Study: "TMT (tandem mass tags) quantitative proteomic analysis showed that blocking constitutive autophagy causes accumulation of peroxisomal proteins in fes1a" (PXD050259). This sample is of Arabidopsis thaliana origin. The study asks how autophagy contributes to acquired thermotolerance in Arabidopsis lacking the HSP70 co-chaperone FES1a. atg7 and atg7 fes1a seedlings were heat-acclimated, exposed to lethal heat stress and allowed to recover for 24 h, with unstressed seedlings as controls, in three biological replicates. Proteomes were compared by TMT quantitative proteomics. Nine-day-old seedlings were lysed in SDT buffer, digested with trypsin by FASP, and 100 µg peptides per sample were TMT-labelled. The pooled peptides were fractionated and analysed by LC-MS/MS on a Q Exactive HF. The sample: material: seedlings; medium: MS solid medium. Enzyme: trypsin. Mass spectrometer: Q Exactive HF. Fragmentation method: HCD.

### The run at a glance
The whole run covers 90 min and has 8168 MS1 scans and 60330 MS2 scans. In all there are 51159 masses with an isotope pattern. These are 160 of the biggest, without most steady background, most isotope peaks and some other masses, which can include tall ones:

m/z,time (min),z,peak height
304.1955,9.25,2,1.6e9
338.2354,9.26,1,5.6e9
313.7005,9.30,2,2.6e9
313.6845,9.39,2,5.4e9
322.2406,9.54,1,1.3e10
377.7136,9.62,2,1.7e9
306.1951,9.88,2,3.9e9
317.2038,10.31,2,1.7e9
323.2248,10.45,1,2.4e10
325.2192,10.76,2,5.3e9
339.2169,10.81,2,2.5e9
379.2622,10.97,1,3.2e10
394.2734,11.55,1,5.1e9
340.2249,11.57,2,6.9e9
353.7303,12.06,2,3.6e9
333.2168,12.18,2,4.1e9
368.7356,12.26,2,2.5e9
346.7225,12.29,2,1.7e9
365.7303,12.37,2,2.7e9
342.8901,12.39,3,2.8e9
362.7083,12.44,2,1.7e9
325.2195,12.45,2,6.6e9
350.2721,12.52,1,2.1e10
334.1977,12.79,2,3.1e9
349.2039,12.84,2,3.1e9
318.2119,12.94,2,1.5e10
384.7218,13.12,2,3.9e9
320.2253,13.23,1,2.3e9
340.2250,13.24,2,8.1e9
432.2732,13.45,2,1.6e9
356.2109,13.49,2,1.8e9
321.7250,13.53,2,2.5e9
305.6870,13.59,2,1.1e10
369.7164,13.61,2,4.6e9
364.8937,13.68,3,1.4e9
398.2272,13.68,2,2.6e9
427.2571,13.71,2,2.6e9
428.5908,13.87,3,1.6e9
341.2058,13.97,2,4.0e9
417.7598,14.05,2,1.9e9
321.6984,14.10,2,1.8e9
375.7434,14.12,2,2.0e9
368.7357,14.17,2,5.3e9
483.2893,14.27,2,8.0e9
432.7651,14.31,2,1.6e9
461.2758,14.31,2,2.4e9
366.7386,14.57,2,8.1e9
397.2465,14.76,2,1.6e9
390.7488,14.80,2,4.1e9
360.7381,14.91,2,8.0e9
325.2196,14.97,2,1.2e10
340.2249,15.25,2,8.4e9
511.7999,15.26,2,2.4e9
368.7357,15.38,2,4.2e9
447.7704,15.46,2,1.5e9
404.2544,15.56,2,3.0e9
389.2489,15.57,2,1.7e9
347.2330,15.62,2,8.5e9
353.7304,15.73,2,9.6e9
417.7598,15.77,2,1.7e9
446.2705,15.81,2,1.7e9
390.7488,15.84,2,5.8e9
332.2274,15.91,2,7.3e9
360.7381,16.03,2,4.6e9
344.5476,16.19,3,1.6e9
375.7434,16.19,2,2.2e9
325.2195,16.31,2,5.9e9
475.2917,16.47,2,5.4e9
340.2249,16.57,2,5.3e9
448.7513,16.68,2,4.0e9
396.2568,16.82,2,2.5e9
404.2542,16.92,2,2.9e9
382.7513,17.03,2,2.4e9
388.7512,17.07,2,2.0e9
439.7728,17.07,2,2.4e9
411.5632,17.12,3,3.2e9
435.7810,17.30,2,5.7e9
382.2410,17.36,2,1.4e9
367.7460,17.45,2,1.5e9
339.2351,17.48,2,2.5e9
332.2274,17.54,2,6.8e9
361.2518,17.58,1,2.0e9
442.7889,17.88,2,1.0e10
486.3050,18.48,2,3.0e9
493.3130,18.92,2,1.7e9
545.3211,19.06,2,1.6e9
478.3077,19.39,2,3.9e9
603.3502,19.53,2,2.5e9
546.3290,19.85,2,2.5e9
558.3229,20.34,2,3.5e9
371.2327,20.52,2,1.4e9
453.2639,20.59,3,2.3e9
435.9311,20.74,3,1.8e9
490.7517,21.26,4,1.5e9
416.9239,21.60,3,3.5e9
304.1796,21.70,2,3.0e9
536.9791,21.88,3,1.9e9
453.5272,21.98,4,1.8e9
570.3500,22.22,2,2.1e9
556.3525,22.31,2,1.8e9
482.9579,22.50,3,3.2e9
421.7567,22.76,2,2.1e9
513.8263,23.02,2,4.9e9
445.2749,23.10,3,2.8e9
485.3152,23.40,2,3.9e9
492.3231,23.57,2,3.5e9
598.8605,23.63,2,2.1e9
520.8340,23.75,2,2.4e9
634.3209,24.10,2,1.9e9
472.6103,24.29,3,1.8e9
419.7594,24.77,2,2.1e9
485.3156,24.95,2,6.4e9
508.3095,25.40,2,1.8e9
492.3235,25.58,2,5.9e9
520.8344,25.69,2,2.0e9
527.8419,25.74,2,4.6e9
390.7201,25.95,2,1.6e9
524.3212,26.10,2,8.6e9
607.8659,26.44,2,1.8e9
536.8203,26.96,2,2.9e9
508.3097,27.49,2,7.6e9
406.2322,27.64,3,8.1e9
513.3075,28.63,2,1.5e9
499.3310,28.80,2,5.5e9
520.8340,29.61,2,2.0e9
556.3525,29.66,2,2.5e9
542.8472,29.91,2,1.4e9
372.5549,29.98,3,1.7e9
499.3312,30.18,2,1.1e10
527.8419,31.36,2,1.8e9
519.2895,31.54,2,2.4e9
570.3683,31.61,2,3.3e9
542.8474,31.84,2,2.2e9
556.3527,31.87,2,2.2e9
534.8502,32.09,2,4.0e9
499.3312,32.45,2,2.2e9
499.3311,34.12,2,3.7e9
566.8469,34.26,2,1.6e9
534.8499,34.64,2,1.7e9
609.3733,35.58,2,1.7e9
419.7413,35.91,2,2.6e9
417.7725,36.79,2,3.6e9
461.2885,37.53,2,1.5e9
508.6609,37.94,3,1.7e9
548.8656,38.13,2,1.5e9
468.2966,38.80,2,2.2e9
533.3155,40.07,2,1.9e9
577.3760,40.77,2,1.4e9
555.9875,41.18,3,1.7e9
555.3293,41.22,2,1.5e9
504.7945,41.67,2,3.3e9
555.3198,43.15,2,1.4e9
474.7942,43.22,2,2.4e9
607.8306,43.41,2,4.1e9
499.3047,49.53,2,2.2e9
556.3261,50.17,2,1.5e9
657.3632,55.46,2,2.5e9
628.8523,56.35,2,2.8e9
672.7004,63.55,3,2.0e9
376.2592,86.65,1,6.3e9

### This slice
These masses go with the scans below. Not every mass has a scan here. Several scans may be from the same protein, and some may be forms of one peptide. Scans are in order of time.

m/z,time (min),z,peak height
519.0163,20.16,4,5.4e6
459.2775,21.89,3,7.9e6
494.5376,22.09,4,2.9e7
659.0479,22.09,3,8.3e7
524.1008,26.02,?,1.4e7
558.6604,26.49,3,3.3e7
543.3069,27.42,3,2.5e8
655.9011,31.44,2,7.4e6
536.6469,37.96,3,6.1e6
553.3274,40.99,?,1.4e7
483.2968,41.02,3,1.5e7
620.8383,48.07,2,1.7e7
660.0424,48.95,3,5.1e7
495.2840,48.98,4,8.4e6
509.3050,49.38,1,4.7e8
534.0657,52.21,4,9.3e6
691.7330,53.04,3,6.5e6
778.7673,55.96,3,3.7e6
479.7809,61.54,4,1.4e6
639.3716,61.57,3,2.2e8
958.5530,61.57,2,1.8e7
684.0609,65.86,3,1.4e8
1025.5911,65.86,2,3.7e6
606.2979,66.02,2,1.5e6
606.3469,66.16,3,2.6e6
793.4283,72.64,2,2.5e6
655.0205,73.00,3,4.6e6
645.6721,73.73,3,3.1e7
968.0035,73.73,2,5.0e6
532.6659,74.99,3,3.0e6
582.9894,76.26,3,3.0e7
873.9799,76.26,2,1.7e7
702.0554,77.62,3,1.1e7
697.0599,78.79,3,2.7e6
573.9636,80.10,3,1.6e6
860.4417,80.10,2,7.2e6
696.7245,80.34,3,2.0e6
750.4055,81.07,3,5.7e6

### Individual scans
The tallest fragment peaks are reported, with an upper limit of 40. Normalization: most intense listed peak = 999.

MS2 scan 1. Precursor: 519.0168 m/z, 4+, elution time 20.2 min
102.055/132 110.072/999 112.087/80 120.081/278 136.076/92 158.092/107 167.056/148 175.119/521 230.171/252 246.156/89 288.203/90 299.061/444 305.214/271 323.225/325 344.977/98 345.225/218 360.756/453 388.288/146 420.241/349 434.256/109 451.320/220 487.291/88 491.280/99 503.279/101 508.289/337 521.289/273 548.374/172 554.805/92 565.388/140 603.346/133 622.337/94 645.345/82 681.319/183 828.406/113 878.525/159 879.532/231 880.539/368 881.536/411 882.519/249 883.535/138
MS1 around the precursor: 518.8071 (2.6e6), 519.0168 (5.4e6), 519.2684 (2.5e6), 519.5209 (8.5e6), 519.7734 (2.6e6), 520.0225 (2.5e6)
Explained peaks: 175.119 [y(1)], 554.805 [y(7)^2], 434.256 [b(1)], 521.289 [b(2)], 681.319 [b(3)], 158.092 [y(1)-NH3], 503.279 [b(2)-H2O], 102.055 [immonium E], 110.072 [immonium H], 112.087 [immonium R-NH3], 120.081 [immonium F], 305.214 [cleaved tag]
First choice: [+304.2071]-ESC[+57.0215]FHQSGDNK[+304.2071]R
Match probability: 0.90

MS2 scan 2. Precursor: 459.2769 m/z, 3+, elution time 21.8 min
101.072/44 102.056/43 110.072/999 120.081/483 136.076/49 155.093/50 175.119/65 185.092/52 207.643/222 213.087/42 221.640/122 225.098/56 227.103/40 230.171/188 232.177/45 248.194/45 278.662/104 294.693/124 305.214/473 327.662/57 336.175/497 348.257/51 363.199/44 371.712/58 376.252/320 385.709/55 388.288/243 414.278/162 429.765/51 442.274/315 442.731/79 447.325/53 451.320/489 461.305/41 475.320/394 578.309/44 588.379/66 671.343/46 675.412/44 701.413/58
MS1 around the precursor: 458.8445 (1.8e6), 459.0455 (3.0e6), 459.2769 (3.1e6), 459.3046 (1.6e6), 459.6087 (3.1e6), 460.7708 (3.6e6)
Explained peaks: 451.320 [y(1)], 588.379 [y(2)], 294.693 [y(2)^2], 675.412 [y(3)], 376.252 [b(1)], 475.320 [b(2)], 701.413 [b(4)], 348.257 [a(1)], 447.325 [a(2)], 225.098 [internal SH], 227.103 [internal PE], 102.056 [immonium E], 110.072 [immonium H], 305.214 [cleaved tag]
First choice: [+304.2071]-AVPESHK[+304.2071]
Match probability: 0.99

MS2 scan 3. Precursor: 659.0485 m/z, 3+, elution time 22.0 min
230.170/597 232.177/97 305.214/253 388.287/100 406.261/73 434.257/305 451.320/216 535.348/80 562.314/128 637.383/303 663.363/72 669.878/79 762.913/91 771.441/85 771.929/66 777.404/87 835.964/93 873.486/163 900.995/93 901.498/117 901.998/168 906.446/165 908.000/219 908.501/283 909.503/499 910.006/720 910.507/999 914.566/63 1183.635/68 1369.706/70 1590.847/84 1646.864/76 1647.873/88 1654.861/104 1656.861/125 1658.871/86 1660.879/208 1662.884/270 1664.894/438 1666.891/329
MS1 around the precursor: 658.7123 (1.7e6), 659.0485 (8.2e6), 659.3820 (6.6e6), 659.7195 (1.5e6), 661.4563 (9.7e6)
Explained peaks: 451.320 [y(1)], 637.383 [y(3)], 535.348 [y(4)^2], 771.441 [y(8)^2], 434.257 [b(1)], 562.314 [b(2)], 663.363 [b(3)], 777.404 [b(4)], 906.446 [b(5)], 669.878 [b(6)^2], 762.913 [b(8)^2], 406.261 [a(1)], 305.214 [cleaved tag]
First choice: [+304.2071]-EQTNEK[+304.2071]GEK[+304.2071]
Match probability: 0.99

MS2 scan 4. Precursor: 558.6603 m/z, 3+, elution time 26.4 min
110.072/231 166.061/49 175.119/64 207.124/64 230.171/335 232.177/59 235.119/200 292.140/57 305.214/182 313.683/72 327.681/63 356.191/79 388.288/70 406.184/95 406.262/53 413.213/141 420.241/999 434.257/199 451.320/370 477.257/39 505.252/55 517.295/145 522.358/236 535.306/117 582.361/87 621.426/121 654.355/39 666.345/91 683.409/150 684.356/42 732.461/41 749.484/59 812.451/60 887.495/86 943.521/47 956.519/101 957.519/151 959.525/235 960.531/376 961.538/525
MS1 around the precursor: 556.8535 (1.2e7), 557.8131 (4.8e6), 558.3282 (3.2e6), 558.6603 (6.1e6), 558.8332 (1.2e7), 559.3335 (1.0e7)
Explained peaks: 451.320 [y(1)], 522.358 [y(2)], 621.426 [y(3)], 749.484 [y(4)], 420.241 [b(1)], 517.295 [b(2)], 654.355 [b(3)], 327.681 [b(3)^2], 356.191 [b(4)^2], 413.213 [b(5)^2], 732.461 [y(4)-NH3], 207.124 [internal PH-CO], 235.119 [internal PH], 292.140 [internal PHG], 406.184 [internal PHGN], 505.252 [internal PHGNV], 110.072 [immonium H], 305.214 [cleaved tag]
First choice: [+304.2071]-DPHGNVQVAK[+304.2071] at M+1
Match probability: 0.99

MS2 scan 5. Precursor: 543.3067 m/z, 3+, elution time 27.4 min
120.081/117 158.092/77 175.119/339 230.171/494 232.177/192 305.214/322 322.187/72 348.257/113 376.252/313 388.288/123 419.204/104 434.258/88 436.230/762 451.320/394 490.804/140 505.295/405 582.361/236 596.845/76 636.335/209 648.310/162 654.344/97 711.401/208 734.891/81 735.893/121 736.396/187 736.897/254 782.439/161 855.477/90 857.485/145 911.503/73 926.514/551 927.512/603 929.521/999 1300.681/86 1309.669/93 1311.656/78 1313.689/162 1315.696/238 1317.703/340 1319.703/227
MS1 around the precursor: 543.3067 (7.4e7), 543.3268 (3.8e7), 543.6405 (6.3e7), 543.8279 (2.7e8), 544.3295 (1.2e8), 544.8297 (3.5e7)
Explained peaks: 175.119 [y(1)], 322.187 [y(2)], 436.230 [y(3)], 648.310 [y(5)], 434.258 [b(1)], 490.804 [b(3)^2], 596.845 [b(5)^2], 158.092 [y(1)-NH3], 419.204 [y(3)-NH3], 120.081 [immonium F], 305.214 [cleaved tag]
First choice: [+304.2071]-EK[+304.2071]NPDNFR
Match probability: 0.99

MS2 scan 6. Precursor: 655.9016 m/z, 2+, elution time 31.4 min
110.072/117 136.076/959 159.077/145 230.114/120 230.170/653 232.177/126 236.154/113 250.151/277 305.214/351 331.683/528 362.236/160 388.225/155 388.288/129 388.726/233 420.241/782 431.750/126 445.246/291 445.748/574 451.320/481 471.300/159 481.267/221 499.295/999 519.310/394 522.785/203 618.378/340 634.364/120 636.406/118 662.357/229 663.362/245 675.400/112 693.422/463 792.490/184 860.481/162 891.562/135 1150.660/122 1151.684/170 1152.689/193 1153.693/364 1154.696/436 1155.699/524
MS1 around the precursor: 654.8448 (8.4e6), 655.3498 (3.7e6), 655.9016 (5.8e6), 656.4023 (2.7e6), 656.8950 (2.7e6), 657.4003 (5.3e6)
Explained peaks: 451.320 [y(1)], 636.406 [y(3)], 693.422 [y(4)], 792.490 [y(5)], 891.562 [y(6)], 420.241 [b(1)], 519.310 [b(2)], 618.378 [b(3)], 675.400 [b(4)], 860.481 [b(6)], 305.214 [cleaved tag]
First choice: [+304.2071]-DVVGGQK[+304.2071]
Match probability: 0.99

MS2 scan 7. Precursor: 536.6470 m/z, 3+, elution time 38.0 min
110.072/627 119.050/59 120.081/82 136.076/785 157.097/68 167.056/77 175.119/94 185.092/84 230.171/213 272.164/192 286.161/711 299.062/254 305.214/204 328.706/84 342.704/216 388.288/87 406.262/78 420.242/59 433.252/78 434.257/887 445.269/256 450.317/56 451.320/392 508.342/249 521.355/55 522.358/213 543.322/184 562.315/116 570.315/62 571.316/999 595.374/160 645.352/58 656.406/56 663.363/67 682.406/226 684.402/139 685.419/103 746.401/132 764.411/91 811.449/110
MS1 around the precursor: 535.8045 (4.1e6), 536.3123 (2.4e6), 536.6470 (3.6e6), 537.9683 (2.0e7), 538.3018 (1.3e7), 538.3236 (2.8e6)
Explained peaks: 451.320 [y(1)], 508.342 [y(2)], 595.374 [y(3)], 682.406 [y(4)], 811.449 [y(5)], 434.257 [b(1)], 571.316 [b(2)], 286.161 [b(2)^2], 684.402 [b(3)], 342.704 [b(3)^2], 406.262 [a(1)], 543.322 [a(2)], 656.406 [a(3)], 110.072 [immonium H], 305.214 [cleaved tag]
First choice: [+304.2071]-EHLLESSGK[+304.2071]
Match probability: 0.99

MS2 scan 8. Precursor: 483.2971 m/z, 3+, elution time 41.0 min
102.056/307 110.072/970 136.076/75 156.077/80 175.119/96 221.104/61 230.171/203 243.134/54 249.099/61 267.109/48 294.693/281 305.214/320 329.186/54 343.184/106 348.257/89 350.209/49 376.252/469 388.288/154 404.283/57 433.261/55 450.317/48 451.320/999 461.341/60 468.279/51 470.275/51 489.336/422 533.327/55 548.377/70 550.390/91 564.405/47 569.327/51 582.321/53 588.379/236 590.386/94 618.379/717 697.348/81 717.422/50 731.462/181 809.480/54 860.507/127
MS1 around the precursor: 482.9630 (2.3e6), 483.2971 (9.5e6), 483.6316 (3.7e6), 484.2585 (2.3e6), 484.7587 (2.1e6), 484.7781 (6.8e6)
Explained peaks: 451.320 [y(1)], 588.379 [y(2)], 294.693 [y(2)^2], 717.422 [y(3)], 376.252 [b(1)], 489.336 [b(2)], 618.379 [b(3)], 731.462 [b(4)], 860.507 [b(5)], 350.209 [y(3)-H2O^2], 348.257 [a(1)], 461.341 [a(2)], 590.386 [a(3)], 243.134 [internal IE], 249.099 [internal EH-H2O], 267.109 [internal EH], 102.056 [immonium E], 110.072 [immonium H], 305.214 [cleaved tag]
First choice: [+304.2071]-AIELEHK[+304.2071]
Match probability: 0.99

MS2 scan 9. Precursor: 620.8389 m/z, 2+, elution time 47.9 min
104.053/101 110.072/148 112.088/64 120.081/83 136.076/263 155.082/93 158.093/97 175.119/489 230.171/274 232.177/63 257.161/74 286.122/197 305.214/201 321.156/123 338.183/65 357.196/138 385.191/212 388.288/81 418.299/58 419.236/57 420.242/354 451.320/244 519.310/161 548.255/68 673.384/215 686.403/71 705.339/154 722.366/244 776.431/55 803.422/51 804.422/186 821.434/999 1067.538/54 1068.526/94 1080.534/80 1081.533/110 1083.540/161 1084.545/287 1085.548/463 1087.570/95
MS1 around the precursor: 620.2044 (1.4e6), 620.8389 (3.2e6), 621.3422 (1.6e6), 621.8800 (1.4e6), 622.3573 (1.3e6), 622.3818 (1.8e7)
Explained peaks: 175.119 [y(1)], 338.183 [y(2)], 722.366 [y(6)], 821.434 [y(7)], 420.242 [b(1)], 519.310 [b(2)], 673.384 [b(4)], 804.422 [b(5)], 158.093 [y(1)-NH3], 321.156 [y(2)-NH3], 705.339 [y(6)-NH3], 776.431 [a(5)], 155.082 [internal PG], 286.122 [internal PGM], 385.191 [internal VPGM], 548.255 [internal PGMVY], 104.053 [immonium M], 112.088 [immonium R-NH3], 136.076 [immonium Y], 305.214 [cleaved tag]
First choice: [+304.2071]-DVPGMVYR
Match probability: 0.99

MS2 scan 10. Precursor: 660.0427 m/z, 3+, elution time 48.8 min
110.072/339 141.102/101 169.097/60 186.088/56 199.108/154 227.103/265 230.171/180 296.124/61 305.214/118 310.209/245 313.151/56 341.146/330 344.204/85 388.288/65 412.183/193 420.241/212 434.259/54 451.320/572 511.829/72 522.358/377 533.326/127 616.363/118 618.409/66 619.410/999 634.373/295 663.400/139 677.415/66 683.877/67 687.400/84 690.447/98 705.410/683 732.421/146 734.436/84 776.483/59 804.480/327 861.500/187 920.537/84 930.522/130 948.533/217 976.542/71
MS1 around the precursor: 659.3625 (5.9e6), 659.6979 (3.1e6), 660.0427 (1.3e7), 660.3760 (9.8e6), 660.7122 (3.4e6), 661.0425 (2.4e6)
Explained peaks: 451.320 [y(1)], 522.358 [y(2)], 619.410 [y(3)], 310.209 [y(3)^2], 690.447 [y(4)], 420.241 [b(1)], 533.326 [b(2)], 634.373 [b(3)], 705.410 [b(4)], 804.480 [b(5)], 861.500 [b(6)], 948.533 [b(7)], 616.363 [b(3)-H2O], 687.400 [b(4)-H2O], 930.522 [b(7)-H2O], 677.415 [a(4)], 776.483 [a(5)], 920.537 [a(7)], 141.102 [internal AP-CO], 169.097 [internal AP], 186.088 [internal NA], 199.108 [internal PE-CO], 227.103 [internal PE], 341.146 [internal PEN], 412.183 [internal PENA], 305.214 [cleaved tag]
First choice: [+304.2071]-DLTAVGSPENAPAK[+304.2071]
Match probability: 0.99

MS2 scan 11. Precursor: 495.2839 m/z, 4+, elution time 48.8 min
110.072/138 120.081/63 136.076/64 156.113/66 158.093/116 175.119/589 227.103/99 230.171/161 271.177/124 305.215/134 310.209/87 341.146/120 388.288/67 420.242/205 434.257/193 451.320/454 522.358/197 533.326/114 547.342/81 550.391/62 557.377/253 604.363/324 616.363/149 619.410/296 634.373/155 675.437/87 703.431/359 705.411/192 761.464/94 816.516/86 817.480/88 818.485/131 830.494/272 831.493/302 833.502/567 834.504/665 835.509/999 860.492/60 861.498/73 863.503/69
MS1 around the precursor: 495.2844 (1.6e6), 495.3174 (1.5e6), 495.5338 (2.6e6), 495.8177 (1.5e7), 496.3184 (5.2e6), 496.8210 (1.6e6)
The same neutral mass as scan 10, at another charge and at about the same time. Shared peaks include scan 10's b(2), b(3), b(4), b(6), y(1), y(2), y(3) and y(3)^2.
Explained peaks: 451.320 [y(1)], 522.358 [y(2)], 619.410 [y(3)], 310.209 [y(3)^2], 420.242 [b(1)], 533.326 [b(2)], 634.373 [b(3)], 705.411 [b(4)], 861.498 [b(6)], 616.363 [b(3)-H2O], 833.502 [a(6)], 341.146 [internal PEN], 305.215 [cleaved tag]
First choice: [+304.2071]-DLTAVGSPENAPAK[+304.2071]
Match probability: 0.99

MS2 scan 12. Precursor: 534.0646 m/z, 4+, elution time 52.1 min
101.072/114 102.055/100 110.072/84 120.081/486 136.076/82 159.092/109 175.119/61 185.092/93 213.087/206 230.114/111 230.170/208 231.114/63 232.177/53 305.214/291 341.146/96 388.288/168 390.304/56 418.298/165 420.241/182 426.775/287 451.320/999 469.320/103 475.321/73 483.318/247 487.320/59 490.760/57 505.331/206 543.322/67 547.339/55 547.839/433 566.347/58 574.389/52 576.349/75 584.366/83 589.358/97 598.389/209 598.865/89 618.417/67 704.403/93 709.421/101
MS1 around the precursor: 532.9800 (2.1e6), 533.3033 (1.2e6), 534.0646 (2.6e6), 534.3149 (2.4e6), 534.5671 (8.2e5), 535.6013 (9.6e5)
Explained peaks: 451.320 [y(1)], 598.389 [y(2)], 420.241 [b(1)], 426.775 [b(2)^2], 483.318 [b(3)^2], 547.839 [b(4)^2], 704.403 [b(7)^2], 709.421 [y(3)-NH3], 589.358 [b(5)-H2O^2], 185.092 [internal PD-CO], 213.087 [internal PD], 341.146 [internal PDQ], 101.072 [immonium Q], 102.055 [immonium E], 120.081 [immonium F], 305.214 [cleaved tag]
First choice: [+304.2071]-DK[+304.2071]IETPDQFK[+304.2071]
Match probability: 0.99

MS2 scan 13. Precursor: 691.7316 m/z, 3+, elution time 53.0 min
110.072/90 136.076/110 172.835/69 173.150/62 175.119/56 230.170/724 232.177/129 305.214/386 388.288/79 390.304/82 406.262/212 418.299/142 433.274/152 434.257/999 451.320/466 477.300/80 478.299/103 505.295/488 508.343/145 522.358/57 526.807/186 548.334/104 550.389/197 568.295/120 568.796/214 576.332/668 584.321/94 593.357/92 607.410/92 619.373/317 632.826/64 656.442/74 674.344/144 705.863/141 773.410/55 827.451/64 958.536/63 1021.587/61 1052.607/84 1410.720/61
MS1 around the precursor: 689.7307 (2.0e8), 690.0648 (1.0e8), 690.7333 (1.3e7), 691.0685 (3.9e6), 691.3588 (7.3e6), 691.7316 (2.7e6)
Explained peaks: 451.320 [y(1)], 550.389 [y(2)], 1021.587 [y(7)], 1052.607 [b(6)], 526.807 [b(6)^2], 584.321 [b(7)^2], 1410.720 [b(10)], 705.863 [b(10)^2], 656.442 [b(3)-NH3], 632.826 [b(9)-NH3^2], 136.076 [immonium Y], 305.214 [cleaved tag]
First choice: [+304.2071]-RLVYTN[+0.9840]DGGEIVK[+304.2071]
Match probability: 0.75

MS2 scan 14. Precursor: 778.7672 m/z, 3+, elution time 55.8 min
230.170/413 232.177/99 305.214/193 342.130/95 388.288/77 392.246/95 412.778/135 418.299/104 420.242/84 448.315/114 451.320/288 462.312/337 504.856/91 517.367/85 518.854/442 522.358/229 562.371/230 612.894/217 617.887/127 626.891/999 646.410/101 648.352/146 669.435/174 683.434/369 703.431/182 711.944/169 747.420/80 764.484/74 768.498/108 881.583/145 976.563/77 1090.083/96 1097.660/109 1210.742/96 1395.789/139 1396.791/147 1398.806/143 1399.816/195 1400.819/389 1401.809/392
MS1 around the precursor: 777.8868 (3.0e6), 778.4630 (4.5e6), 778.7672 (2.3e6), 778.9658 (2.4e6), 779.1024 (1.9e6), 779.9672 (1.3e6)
Explained peaks: 451.320 [y(1)], 522.358 [y(2)], 764.484 [y(4)], 976.563 [y(6)], 418.299 [b(1)], 517.367 [b(2)], 646.410 [b(3)], 703.431 [b(4)], 305.214 [cleaved tag]
First choice: [+304.2071]-IVEGPASSAAGNPDEIAK[+304.2071]
Match probability: 0.90

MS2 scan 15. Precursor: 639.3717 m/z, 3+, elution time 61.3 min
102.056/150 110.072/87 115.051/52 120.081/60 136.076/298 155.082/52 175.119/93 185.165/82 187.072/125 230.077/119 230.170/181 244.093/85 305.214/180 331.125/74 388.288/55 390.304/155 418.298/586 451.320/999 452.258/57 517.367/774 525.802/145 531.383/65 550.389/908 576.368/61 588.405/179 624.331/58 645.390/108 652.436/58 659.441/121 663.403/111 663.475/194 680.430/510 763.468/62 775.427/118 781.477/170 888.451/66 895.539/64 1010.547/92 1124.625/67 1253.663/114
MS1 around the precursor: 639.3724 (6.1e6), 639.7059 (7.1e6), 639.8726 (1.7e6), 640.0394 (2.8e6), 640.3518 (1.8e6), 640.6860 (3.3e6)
Explained peaks: 451.320 [y(1)], 550.389 [y(2)], 663.475 [y(3)], 418.298 [b(1)], 517.367 [b(2)], 680.430 [b(3)], 781.477 [b(4)], 1010.547 [b(6)], 763.468 [b(4)-H2O], 390.304 [a(1)], 652.436 [a(3)], 115.051 [internal GG], 187.072 [internal GE], 230.077 [internal ND], 244.093 [internal GGE], 331.125 [internal TND], 102.056 [immonium E], 136.076 [immonium Y], 305.214 [cleaved tag]
First choice: [+304.2071]-LVYTNDGGEIVK[+304.2071]
Match probability: 0.99

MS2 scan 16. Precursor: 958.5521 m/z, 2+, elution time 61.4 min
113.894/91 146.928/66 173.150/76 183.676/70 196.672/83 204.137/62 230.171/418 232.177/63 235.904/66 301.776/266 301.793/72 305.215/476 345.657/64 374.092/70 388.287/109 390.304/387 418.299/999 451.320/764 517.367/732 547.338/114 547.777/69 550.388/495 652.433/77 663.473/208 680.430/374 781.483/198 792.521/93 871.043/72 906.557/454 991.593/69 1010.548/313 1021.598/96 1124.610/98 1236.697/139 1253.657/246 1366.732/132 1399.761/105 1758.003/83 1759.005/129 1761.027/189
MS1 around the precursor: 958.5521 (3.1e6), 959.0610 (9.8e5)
Same neutral mass as scan 15, in a different charge state and at about the same time. The peaks in common include that scan's b(1), b(2), b(3), b(4), b(6), y(1), y(2) and y(3).
Explained peaks: 451.320 [y(1)], 550.388 [y(2)], 663.473 [y(3)], 792.521 [y(4)], 906.557 [y(6)], 1021.598 [y(7)], 1236.697 [y(9)], 1399.761 [y(10)], 418.299 [b(1)], 517.367 [b(2)], 680.430 [b(3)], 781.483 [b(4)], 1010.548 [b(6)], 1124.610 [b(8)], 1253.657 [b(9)], 1366.732 [b(10)], 390.304 [a(1)], 652.433 [a(3)], 305.215 [cleaved tag]
First choice: [+304.2071]-LVYTNDGGEIVK[+304.2071]
Match probability: 0.99

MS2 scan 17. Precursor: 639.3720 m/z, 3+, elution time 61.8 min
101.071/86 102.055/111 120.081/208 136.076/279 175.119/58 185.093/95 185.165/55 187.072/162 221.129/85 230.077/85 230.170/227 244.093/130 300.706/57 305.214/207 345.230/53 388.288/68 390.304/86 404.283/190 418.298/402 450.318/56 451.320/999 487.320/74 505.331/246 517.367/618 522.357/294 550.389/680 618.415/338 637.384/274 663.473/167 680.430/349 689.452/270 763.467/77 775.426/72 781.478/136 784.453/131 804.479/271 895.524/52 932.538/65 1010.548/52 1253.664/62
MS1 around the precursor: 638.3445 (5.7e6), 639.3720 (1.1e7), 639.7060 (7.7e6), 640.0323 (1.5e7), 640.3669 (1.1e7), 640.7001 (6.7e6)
The same precursor as scan 15. Recurring here: scan 15's b(1), b(2), b(3), b(4), b(6), y(1), y(2) and y(3).
Explained peaks: 451.320 [y(1)], 550.389 [y(2)], 663.473 [y(3)], 418.298 [b(1)], 517.367 [b(2)], 680.430 [b(3)], 781.478 [b(4)], 895.524 [b(5)], 1010.548 [b(6)], 763.467 [b(4)-H2O], 390.304 [a(1)], 187.072 [internal GE], 230.077 [internal ND], 244.093 [internal GGE], 102.055 [immonium E], 136.076 [immonium Y], 305.214 [cleaved tag]
First choice: [+304.2071]-LVYTNDGGEIVK[+304.2071]
Match probability: 0.99

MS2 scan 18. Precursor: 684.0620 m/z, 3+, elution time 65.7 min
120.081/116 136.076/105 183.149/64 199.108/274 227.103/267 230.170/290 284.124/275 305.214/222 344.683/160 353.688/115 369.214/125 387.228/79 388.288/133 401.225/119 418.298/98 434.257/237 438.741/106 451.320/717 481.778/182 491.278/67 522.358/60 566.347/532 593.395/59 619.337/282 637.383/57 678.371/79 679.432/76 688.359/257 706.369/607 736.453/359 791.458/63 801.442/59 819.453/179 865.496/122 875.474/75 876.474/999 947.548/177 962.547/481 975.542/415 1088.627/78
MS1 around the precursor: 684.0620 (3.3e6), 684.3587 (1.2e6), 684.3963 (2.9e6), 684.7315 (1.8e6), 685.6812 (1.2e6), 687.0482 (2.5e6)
Explained peaks: 451.320 [y(1)], 566.347 [y(2)], 679.432 [y(3)], 736.453 [y(4)], 865.496 [y(5)], 962.547 [y(6)], 481.778 [y(6)^2], 434.257 [b(1)], 491.278 [b(2)], 619.337 [b(3)], 706.369 [b(4)], 819.453 [b(5)], 876.474 [b(6)], 975.542 [b(7)], 1088.627 [b(8)], 688.359 [b(4)-H2O], 801.442 [b(5)-H2O], 678.371 [a(4)], 791.458 [a(5)], 947.548 [a(7)], 199.108 [internal PE-CO], 227.103 [internal PE], 284.124 [internal PEG], 305.214 [cleaved tag]
First choice: [+304.2071]-EGQSIGVIPEGIDK[+304.2071]
Match probability: 0.99

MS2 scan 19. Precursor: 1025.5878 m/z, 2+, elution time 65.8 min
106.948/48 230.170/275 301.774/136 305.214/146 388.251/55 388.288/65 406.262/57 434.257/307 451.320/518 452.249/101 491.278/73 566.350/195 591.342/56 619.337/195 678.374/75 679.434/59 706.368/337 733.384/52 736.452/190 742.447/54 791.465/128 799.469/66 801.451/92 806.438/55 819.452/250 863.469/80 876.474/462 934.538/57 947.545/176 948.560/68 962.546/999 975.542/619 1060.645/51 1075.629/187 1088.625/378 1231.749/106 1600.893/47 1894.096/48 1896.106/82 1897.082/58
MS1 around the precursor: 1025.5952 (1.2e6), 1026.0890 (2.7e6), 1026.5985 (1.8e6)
Same neutral mass as scan 18, at another charge and at about the same time. The peaks in common include scan 18's b(6), b(7), b(8), y(1), y(2), y(3), y(4) and y(6).
Explained peaks: 451.320 [y(1)], 566.350 [y(2)], 679.434 [y(3)], 736.452 [y(4)], 962.546 [y(6)], 1075.629 [y(7)], 434.257 [b(1)], 491.278 [b(2)], 619.337 [b(3)], 706.368 [b(4)], 819.452 [b(5)], 876.474 [b(6)], 975.542 [b(7)], 1088.625 [b(8)], 406.262 [a(1)], 591.342 [a(3)], 678.374 [a(4)], 947.545 [a(7)], 305.214 [cleaved tag]
First choice: [+304.2071]-EGQSIGVIPEGIDK[+304.2071]
Match probability: 0.99

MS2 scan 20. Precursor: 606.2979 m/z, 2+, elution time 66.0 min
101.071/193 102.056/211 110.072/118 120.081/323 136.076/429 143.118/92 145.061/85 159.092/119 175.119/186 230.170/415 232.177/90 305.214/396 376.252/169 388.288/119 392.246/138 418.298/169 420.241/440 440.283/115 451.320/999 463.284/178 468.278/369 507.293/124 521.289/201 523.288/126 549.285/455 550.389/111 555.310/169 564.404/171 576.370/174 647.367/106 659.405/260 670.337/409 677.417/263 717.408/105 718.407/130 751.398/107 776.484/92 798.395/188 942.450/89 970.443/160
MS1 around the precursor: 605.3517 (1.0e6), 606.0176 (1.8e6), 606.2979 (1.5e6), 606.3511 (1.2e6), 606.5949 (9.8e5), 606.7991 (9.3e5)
Explained peaks: no ion series assigned
First choice: unknown

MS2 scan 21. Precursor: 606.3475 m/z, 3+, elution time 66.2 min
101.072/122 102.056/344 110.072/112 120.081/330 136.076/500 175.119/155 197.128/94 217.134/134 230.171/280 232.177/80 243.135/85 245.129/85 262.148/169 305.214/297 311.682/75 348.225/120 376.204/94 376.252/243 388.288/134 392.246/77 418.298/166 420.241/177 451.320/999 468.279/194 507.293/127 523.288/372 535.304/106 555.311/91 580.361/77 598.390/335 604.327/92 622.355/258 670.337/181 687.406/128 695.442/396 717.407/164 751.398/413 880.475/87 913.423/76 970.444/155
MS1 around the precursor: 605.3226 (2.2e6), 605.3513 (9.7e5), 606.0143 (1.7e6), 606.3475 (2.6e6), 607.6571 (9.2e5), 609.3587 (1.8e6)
Explained peaks: 451.320 [y(1)], 598.390 [y(2)], 695.442 [y(3)], 348.225 [y(3)^2], 376.252 [b(1)], 523.288 [b(2)], 622.355 [b(3)], 751.398 [b(4)], 217.134 [internal PF-CO], 243.135 [internal EL], 245.129 [internal PF], 102.056 [immonium E], 120.081 [immonium F], 305.214 [cleaved tag]
First choice: [+304.2071]-AM[+15.9949]VELEGAPFK[+304.2071] at M+1
Match probability: 0.99

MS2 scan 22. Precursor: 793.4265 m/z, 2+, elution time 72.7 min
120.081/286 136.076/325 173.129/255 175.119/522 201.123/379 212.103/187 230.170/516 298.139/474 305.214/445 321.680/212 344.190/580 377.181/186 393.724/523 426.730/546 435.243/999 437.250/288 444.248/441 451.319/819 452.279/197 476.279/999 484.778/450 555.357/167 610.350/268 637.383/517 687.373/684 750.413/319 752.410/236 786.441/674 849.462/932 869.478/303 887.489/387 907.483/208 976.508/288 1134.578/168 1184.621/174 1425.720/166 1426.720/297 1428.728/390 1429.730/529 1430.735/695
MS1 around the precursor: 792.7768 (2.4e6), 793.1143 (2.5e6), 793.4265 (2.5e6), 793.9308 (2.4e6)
Explained peaks: 175.119 [y(1)], 437.250 [y(3)], 750.413 [y(6)], 976.508 [y(8)], 1134.578 [y(10)], 452.279 [b(1)], 610.350 [b(3)], 907.483 [b(6)], 120.081 [immonium F], 136.076 [immonium Y], 305.214 [cleaved tag]
First choice: [+304.2071]-FGTPEALEYVR
Match probability: 0.90

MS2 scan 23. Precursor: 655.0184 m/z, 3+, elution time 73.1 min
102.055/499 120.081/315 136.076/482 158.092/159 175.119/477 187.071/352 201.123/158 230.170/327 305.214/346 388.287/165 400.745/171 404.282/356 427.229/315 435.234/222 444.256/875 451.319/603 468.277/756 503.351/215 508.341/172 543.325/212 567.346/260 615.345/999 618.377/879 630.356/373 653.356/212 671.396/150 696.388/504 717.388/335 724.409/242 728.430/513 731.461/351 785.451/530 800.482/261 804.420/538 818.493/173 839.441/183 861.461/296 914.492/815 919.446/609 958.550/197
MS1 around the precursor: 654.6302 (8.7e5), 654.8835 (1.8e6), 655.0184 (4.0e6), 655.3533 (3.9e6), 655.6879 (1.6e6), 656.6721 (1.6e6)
Explained peaks: 175.119 [y(1)], 435.234 [y(3)], 839.441 [y(6)], 468.277 [b(1)], 567.346 [b(2)], 696.388 [b(3)], 158.092 [y(1)-NH3], 102.055 [immonium E], 136.076 [immonium Y], 305.214 [cleaved tag]
First choice: [+304.2071]-YVELNAEYIQPYR at M+1
Match probability: 0.98

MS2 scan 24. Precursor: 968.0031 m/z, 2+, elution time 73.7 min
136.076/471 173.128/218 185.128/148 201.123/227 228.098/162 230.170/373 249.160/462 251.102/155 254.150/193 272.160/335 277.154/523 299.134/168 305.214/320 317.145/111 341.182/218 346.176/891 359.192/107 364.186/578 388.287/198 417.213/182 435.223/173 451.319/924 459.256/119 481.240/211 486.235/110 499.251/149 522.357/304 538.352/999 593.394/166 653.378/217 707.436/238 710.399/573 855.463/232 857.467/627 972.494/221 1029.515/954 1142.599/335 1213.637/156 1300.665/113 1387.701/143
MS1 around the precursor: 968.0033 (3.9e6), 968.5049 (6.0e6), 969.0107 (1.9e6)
Explained peaks: 451.319 [y(1)], 538.352 [y(2)], 653.378 [y(3)], 710.399 [y(4)], 857.467 [y(5)], 972.494 [y(6)], 1029.515 [y(7)], 1142.599 [y(8)], 1213.637 [y(9)], 1300.665 [y(10)], 1387.701 [y(11)], 277.154 [b(2)], 364.186 [b(3)], 346.176 [b(3)-H2O], 459.256 [b(4)-H2O], 249.160 [a(2)], 173.128 [internal SI-CO], 185.128 [internal IA], 201.123 [internal SI], 251.102 [internal YS], 254.150 [internal SIA-H2O], 272.160 [internal SIA], 317.145 [internal ASSA], 359.192 [internal SIAS], 435.223 [internal YSIA], 136.076 [immonium Y], 305.214 [cleaved tag]
First choice: LYSIASSAIGDFGDSK[+304.2071]
Match probability: 0.98

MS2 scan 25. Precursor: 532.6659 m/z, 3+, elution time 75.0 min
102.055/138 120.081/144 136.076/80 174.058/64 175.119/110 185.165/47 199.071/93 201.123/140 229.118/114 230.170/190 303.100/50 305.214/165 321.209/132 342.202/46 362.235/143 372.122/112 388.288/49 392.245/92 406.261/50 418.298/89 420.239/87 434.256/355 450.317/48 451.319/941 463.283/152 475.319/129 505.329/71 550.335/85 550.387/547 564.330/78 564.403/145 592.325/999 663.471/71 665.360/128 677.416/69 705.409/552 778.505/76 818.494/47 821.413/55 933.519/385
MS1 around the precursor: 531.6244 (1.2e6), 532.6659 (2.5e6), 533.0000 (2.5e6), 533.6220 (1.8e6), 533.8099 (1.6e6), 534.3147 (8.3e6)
Explained peaks: 451.319 [y(1)], 550.387 [y(2)], 663.471 [y(3)], 778.505 [y(4)], 392.245 [b(1)], 463.283 [b(2)], 592.325 [b(3)], 705.409 [b(4)], 818.494 [b(5)], 933.519 [b(6)], 564.330 [a(3)], 677.416 [a(4)], 201.123 [internal LD-CO], 229.118 [internal LD], 342.202 [internal ILD], 102.055 [immonium E], 305.214 [cleaved tag]
First choice: [+304.2071]-SAEILDIVK[+304.2071]
Match probability: 0.99

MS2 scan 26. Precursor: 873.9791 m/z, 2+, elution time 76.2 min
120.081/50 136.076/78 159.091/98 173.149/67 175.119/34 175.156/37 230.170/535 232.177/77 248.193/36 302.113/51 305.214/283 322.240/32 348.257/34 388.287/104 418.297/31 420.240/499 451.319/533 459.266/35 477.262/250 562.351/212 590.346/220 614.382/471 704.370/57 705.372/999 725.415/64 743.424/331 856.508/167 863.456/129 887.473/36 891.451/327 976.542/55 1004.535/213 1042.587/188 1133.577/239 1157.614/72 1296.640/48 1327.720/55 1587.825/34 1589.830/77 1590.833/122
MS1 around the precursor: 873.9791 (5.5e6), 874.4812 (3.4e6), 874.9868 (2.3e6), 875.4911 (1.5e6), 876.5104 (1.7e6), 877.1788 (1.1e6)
Explained peaks: 451.319 [y(1)], 614.382 [y(2)], 743.424 [y(3)], 856.508 [y(4)], 1042.587 [y(5)], 1157.614 [y(6)], 1327.720 [y(8)], 420.240 [b(1)], 477.262 [b(2)], 590.346 [b(3)], 705.372 [b(4)], 891.451 [b(5)], 1004.535 [b(6)], 1133.577 [b(7)], 1296.640 [b(8)], 725.415 [y(3)-H2O], 562.351 [a(3)], 863.456 [a(5)], 976.542 [a(6)], 302.113 [internal DW], 136.076 [immonium Y], 159.091 [immonium W], 305.214 [cleaved tag]
First choice: [+304.2071]-DGIDWLEYK[+304.2071]
Match probability: 0.99

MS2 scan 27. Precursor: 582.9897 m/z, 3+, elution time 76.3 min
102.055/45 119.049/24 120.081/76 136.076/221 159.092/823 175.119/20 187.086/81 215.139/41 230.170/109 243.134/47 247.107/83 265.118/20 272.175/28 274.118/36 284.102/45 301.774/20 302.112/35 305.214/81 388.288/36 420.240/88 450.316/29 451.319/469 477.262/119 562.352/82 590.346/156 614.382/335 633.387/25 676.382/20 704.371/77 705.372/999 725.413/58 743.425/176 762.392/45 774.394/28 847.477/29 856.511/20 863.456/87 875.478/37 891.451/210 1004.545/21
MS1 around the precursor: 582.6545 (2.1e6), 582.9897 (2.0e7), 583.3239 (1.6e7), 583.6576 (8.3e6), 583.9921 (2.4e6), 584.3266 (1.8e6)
Same neutral mass as scan 26, in a different charge state and at about the same time. Shared peaks include scan 26's b(3), b(4), b(5), b(6), y(1), y(2), y(3) and y(4).
Explained peaks: 451.319 [y(1)], 614.382 [y(2)], 743.425 [y(3)], 856.511 [y(4)], 420.240 [b(1)], 477.262 [b(2)], 590.346 [b(3)], 705.372 [b(4)], 891.451 [b(5)], 1004.545 [b(6)], 725.413 [y(3)-H2O], 562.352 [a(3)], 863.456 [a(5)], 215.139 [internal LE-CO], 243.134 [internal LE], 274.118 [internal DW-CO], 302.112 [internal DW], 102.055 [immonium E], 136.076 [immonium Y], 159.092 [immonium W], 305.214 [cleaved tag]
First choice: [+304.2071]-DGIDWLEYK[+304.2071]
Match probability: 0.99

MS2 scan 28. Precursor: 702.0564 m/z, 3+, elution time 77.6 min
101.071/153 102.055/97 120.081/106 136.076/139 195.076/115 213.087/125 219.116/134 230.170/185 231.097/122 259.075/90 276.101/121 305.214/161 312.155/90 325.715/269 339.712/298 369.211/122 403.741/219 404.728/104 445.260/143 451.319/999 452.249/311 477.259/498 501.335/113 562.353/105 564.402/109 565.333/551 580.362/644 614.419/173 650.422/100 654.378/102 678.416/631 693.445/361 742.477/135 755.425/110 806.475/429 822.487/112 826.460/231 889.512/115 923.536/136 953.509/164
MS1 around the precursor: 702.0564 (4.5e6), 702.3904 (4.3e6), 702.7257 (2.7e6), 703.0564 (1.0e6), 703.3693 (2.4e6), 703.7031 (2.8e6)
Explained peaks: 451.319 [y(1)], 580.362 [y(2)], 693.445 [y(3)], 822.487 [y(4)], 923.536 [y(5)], 452.249 [b(1)], 565.333 [b(2)], 678.416 [b(3)], 806.475 [b(4)], 953.509 [b(5)], 562.353 [y(2)-H2O], 501.335 [b(2)-CH4SO], 614.419 [b(3)-CH4SO], 742.477 [b(4)-CH4SO], 889.512 [b(5)-CH4SO], 650.422 [a(3)], 213.087 [internal ET-H2O], 231.097 [internal ET], 276.101 [internal QM[+15.9949]], 101.071 [immonium Q], 102.055 [immonium E], 305.214 [cleaved tag]
First choice: [+304.2071]-M[+15.9949]LIQM[+15.9949]VETELEK[+304.2071]
Match probability: 0.99

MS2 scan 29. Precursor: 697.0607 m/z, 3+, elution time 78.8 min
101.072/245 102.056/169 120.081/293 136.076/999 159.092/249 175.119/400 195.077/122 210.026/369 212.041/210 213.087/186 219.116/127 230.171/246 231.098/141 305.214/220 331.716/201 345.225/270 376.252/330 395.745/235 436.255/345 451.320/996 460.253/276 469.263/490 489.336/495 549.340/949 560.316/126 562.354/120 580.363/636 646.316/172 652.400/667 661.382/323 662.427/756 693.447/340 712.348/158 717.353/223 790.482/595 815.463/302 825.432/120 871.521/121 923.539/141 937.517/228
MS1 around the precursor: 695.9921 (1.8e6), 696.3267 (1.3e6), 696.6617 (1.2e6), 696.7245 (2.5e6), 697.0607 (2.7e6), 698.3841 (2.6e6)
Explained peaks: 451.320 [y(1)], 580.363 [y(2)], 693.447 [y(3)], 923.539 [y(5)], 436.255 [b(1)], 549.340 [b(2)], 662.427 [b(3)], 790.482 [b(4)], 937.517 [b(5)], 562.354 [y(2)-H2O], 101.072 [immonium Q], 102.056 [immonium E], 305.214 [cleaved tag]
First choice: [+304.2071]-MLIQM[+15.9949]VETELEK[+304.2071] at M+1
Match probability: 0.99

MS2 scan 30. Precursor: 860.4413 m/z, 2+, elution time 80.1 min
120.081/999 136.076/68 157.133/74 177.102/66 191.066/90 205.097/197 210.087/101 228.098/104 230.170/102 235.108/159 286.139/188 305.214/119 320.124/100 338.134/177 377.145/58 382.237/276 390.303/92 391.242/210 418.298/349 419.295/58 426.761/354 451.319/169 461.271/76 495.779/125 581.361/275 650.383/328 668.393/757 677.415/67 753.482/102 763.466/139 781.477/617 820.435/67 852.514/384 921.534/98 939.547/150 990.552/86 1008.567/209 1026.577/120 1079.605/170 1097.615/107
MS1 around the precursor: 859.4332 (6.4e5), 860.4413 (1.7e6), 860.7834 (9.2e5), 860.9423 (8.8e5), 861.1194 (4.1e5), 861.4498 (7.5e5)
Explained peaks: 191.066 [y(2)], 338.134 [y(3)], 418.298 [b(1)], 581.361 [b(2)], 668.393 [b(3)], 781.477 [b(4)], 852.514 [b(5)], 939.547 [b(6)], 1026.577 [b(7)], 1097.615 [b(8)], 320.124 [y(3)-H2O], 650.383 [b(3)-H2O], 763.466 [b(4)-H2O], 921.534 [b(6)-H2O], 1008.567 [b(7)-H2O], 1079.605 [b(8)-H2O], 390.303 [a(1)], 753.482 [a(4)], 177.102 [internal FG-CO], 205.097 [internal FG], 286.139 [internal IGD], 377.145 [internal GDFG], 120.081 [immonium F], 136.076 [immonium Y], 305.214 [cleaved tag]
First choice: [+304.2071]-LYSIASSAIGDFGD
Match probability: 0.99

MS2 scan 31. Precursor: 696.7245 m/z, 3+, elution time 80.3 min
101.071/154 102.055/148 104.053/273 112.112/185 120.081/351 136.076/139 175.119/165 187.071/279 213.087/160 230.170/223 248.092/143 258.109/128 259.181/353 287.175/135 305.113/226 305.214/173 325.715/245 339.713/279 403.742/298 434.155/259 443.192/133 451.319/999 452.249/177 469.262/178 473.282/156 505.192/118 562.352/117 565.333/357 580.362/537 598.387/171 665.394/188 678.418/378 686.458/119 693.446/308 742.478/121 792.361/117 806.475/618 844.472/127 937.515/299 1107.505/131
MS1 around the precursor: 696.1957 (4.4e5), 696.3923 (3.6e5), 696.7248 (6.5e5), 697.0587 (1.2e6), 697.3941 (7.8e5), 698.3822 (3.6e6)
Relative to scan 28, this peptide measures about 16.00 Da lighter. Shared peaks include that scan's b(1), b(2), b(3), b(4), y(1), y(2) and y(3). Moved by the same mass: scan 28's b(5) to 937.515.
Explained peaks: 451.319 [y(1)], 580.362 [y(2)], 693.446 [y(3)], 452.249 [b(1)], 565.333 [b(2)], 678.418 [b(3)], 806.475 [b(4)], 937.515 [b(5)], 562.352 [y(2)-H2O], 742.478 [b(4)-CH4SO], 101.071 [immonium Q], 102.055 [immonium E], 104.053 [immonium M], 305.214 [cleaved tag]
First choice: [+304.2071]-M[+15.9949]LIQMVETELEK[+304.2071]
Match probability: 0.99

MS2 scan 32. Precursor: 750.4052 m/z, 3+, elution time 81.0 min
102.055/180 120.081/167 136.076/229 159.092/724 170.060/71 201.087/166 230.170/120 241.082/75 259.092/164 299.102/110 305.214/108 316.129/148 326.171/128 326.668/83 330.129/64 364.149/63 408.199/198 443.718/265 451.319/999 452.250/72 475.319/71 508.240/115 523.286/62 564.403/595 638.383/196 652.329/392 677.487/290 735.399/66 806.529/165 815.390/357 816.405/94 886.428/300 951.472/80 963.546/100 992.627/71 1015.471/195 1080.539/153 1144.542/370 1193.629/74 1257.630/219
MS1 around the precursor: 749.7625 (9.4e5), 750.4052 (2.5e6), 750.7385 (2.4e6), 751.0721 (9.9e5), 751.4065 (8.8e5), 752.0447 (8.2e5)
Explained peaks: 451.319 [y(1)], 564.403 [y(2)], 677.487 [y(3)], 806.529 [y(4)], 452.250 [b(1)], 523.286 [b(2)], 652.329 [b(3)], 815.390 [b(4)], 886.428 [b(5)], 1015.471 [b(6)], 951.472 [b(6)-CH4SO], 201.087 [internal AE], 241.082 [internal EE-H2O], 259.092 [internal EE], 316.129 [internal WE], 330.129 [internal AEE], 364.149 [internal AEY], 102.055 [immonium E], 136.076 [immonium Y], 159.092 [immonium W], 305.214 [cleaved tag]
First choice: [+304.2071]-M[+15.9949]AEYAEELWELLK[+304.2071]
Match probability: 0.99

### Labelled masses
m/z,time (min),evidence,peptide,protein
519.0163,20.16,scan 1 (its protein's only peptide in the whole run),[+304.2071]-ESC[+57.0215]FHQSGDNK[+304.2071]R,NMT3 (rests on one peptide)
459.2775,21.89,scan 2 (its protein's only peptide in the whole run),[+304.2071]-AVPESHK[+304.2071],RLPH2 (or a close relative) (rests on one peptide)
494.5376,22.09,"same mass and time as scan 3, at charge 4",[+304.2071]-EQTNEK[+304.2071]GEK[+304.2071],LFNR1
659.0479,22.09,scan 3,[+304.2071]-EQTNEK[+304.2071]GEK[+304.2071],LFNR1
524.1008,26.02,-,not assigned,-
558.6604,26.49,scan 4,[+304.2071]-DPHGNVQVAK[+304.2071] at M+1,PFP-BETA1 (or a close relative)
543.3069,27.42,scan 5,[+304.2071]-EK[+304.2071]NPDNFR,LFNR1
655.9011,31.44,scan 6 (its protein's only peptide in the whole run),[+304.2071]-DVVGGQK[+304.2071],SWA1 (rests on one peptide)
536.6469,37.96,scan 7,[+304.2071]-EHLLESSGK[+304.2071],FKGP
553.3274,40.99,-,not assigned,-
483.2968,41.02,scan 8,[+304.2071]-AIELEHK[+304.2071],FKGP
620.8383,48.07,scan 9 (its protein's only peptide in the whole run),[+304.2071]-DVPGMVYR,BGAL6 (rests on one peptide)
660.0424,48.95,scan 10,[+304.2071]-DLTAVGSPENAPAK[+304.2071],PFP-BETA1
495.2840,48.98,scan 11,[+304.2071]-DLTAVGSPENAPAK[+304.2071],PFP-BETA1
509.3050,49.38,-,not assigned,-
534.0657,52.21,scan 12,[+304.2071]-DK[+304.2071]IETPDQFK[+304.2071],PFP-BETA1
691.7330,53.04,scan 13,[+304.2071]-RLVYTN[+0.9840]DGGEIVK[+304.2071] (uncertain),"LFNR1, if the peptide is right"
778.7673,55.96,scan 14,[+304.2071]-IVEGPASSAAGNPDEIAK[+304.2071],PFP-BETA1
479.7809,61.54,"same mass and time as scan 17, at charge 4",[+304.2071]-LVYTNDGGEIVK[+304.2071],LFNR1
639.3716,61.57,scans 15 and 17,[+304.2071]-LVYTNDGGEIVK[+304.2071],LFNR1
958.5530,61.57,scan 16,[+304.2071]-LVYTNDGGEIVK[+304.2071],LFNR1
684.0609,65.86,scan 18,[+304.2071]-EGQSIGVIPEGIDK[+304.2071],LFNR1
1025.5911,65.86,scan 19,[+304.2071]-EGQSIGVIPEGIDK[+304.2071],LFNR1
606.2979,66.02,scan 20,not assigned,-
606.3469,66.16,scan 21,[+304.2071]-AM[+15.9949]VELEGAPFK[+304.2071] at M+1,PFP-BETA1 (or a close relative)
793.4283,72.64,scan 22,[+304.2071]-FGTPEALEYVR,COG4
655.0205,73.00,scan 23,[+304.2071]-YVELNAEYIQPYR at M+1,PFP-BETA1
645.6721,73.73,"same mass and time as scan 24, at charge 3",LYSIASSAIGDFGDSK[+304.2071],LFNR1
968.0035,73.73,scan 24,LYSIASSAIGDFGDSK[+304.2071],LFNR1
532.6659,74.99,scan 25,[+304.2071]-SAEILDIVK[+304.2071],COG4
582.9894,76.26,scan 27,[+304.2071]-DGIDWLEYK[+304.2071],LFNR1
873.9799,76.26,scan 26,[+304.2071]-DGIDWLEYK[+304.2071],LFNR1
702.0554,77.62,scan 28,[+304.2071]-M[+15.9949]LIQM[+15.9949]VETELEK[+304.2071],PFP-BETA1 (or a close relative)
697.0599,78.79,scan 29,[+304.2071]-MLIQM[+15.9949]VETELEK[+304.2071] at M+1,PFP-BETA1 (or a close relative)
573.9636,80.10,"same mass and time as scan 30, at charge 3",[+304.2071]-LYSIASSAIGDFGD,LFNR1
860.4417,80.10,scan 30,[+304.2071]-LYSIASSAIGDFGD,LFNR1
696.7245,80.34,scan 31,[+304.2071]-M[+15.9949]LIQMVETELEK[+304.2071],PFP-BETA1 (or a close relative)
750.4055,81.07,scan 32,[+304.2071]-M[+15.9949]AEYAEELWELLK[+304.2071],LFNR1

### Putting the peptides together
- Scans 3, 5, 15, 16, 17, 18, 19, 24, 26, 27, 30 and 32: 8 peptides of Ferredoxin--NADP reductase, leaf isozyme 1, chloroplastic (LFNR1, Q9FKW6). These scans cover residues 118-131, 140-155, 164-175, 267-274, 282-290, 297-309 and 338-346 of its 360 residues. Scan 13 may belong here too.
- Scans 4, 10, 11, 12, 14, 21, 23, 28, 29 and 31: 7 peptides of Pyrophosphate--fructose 6-phosphate 1-phosphotransferase subunit beta 1 (PFP-BETA1, Q8W4M5). These scans cover residues 10-23, 53-70, 145-157, 170-179, 394-403, 409-420 and 514-524 of its 566 residues. 3 of the peptides could also come from a close relative.
- Scans 7 and 8: 2 peptides of Bifunctional fucokinase/GDP-fucose pyrophosphorylase (FKGP, Q9LNJ9). These scans cover residues 661-667 and 686-694 of its 1055 residues.
- Scans 22 and 25: 2 peptides of Conserved oligomeric Golgi complex subunit 4 (COG4, Q8L838). These scans cover residues 21-31 and 77-85 of its 738 residues.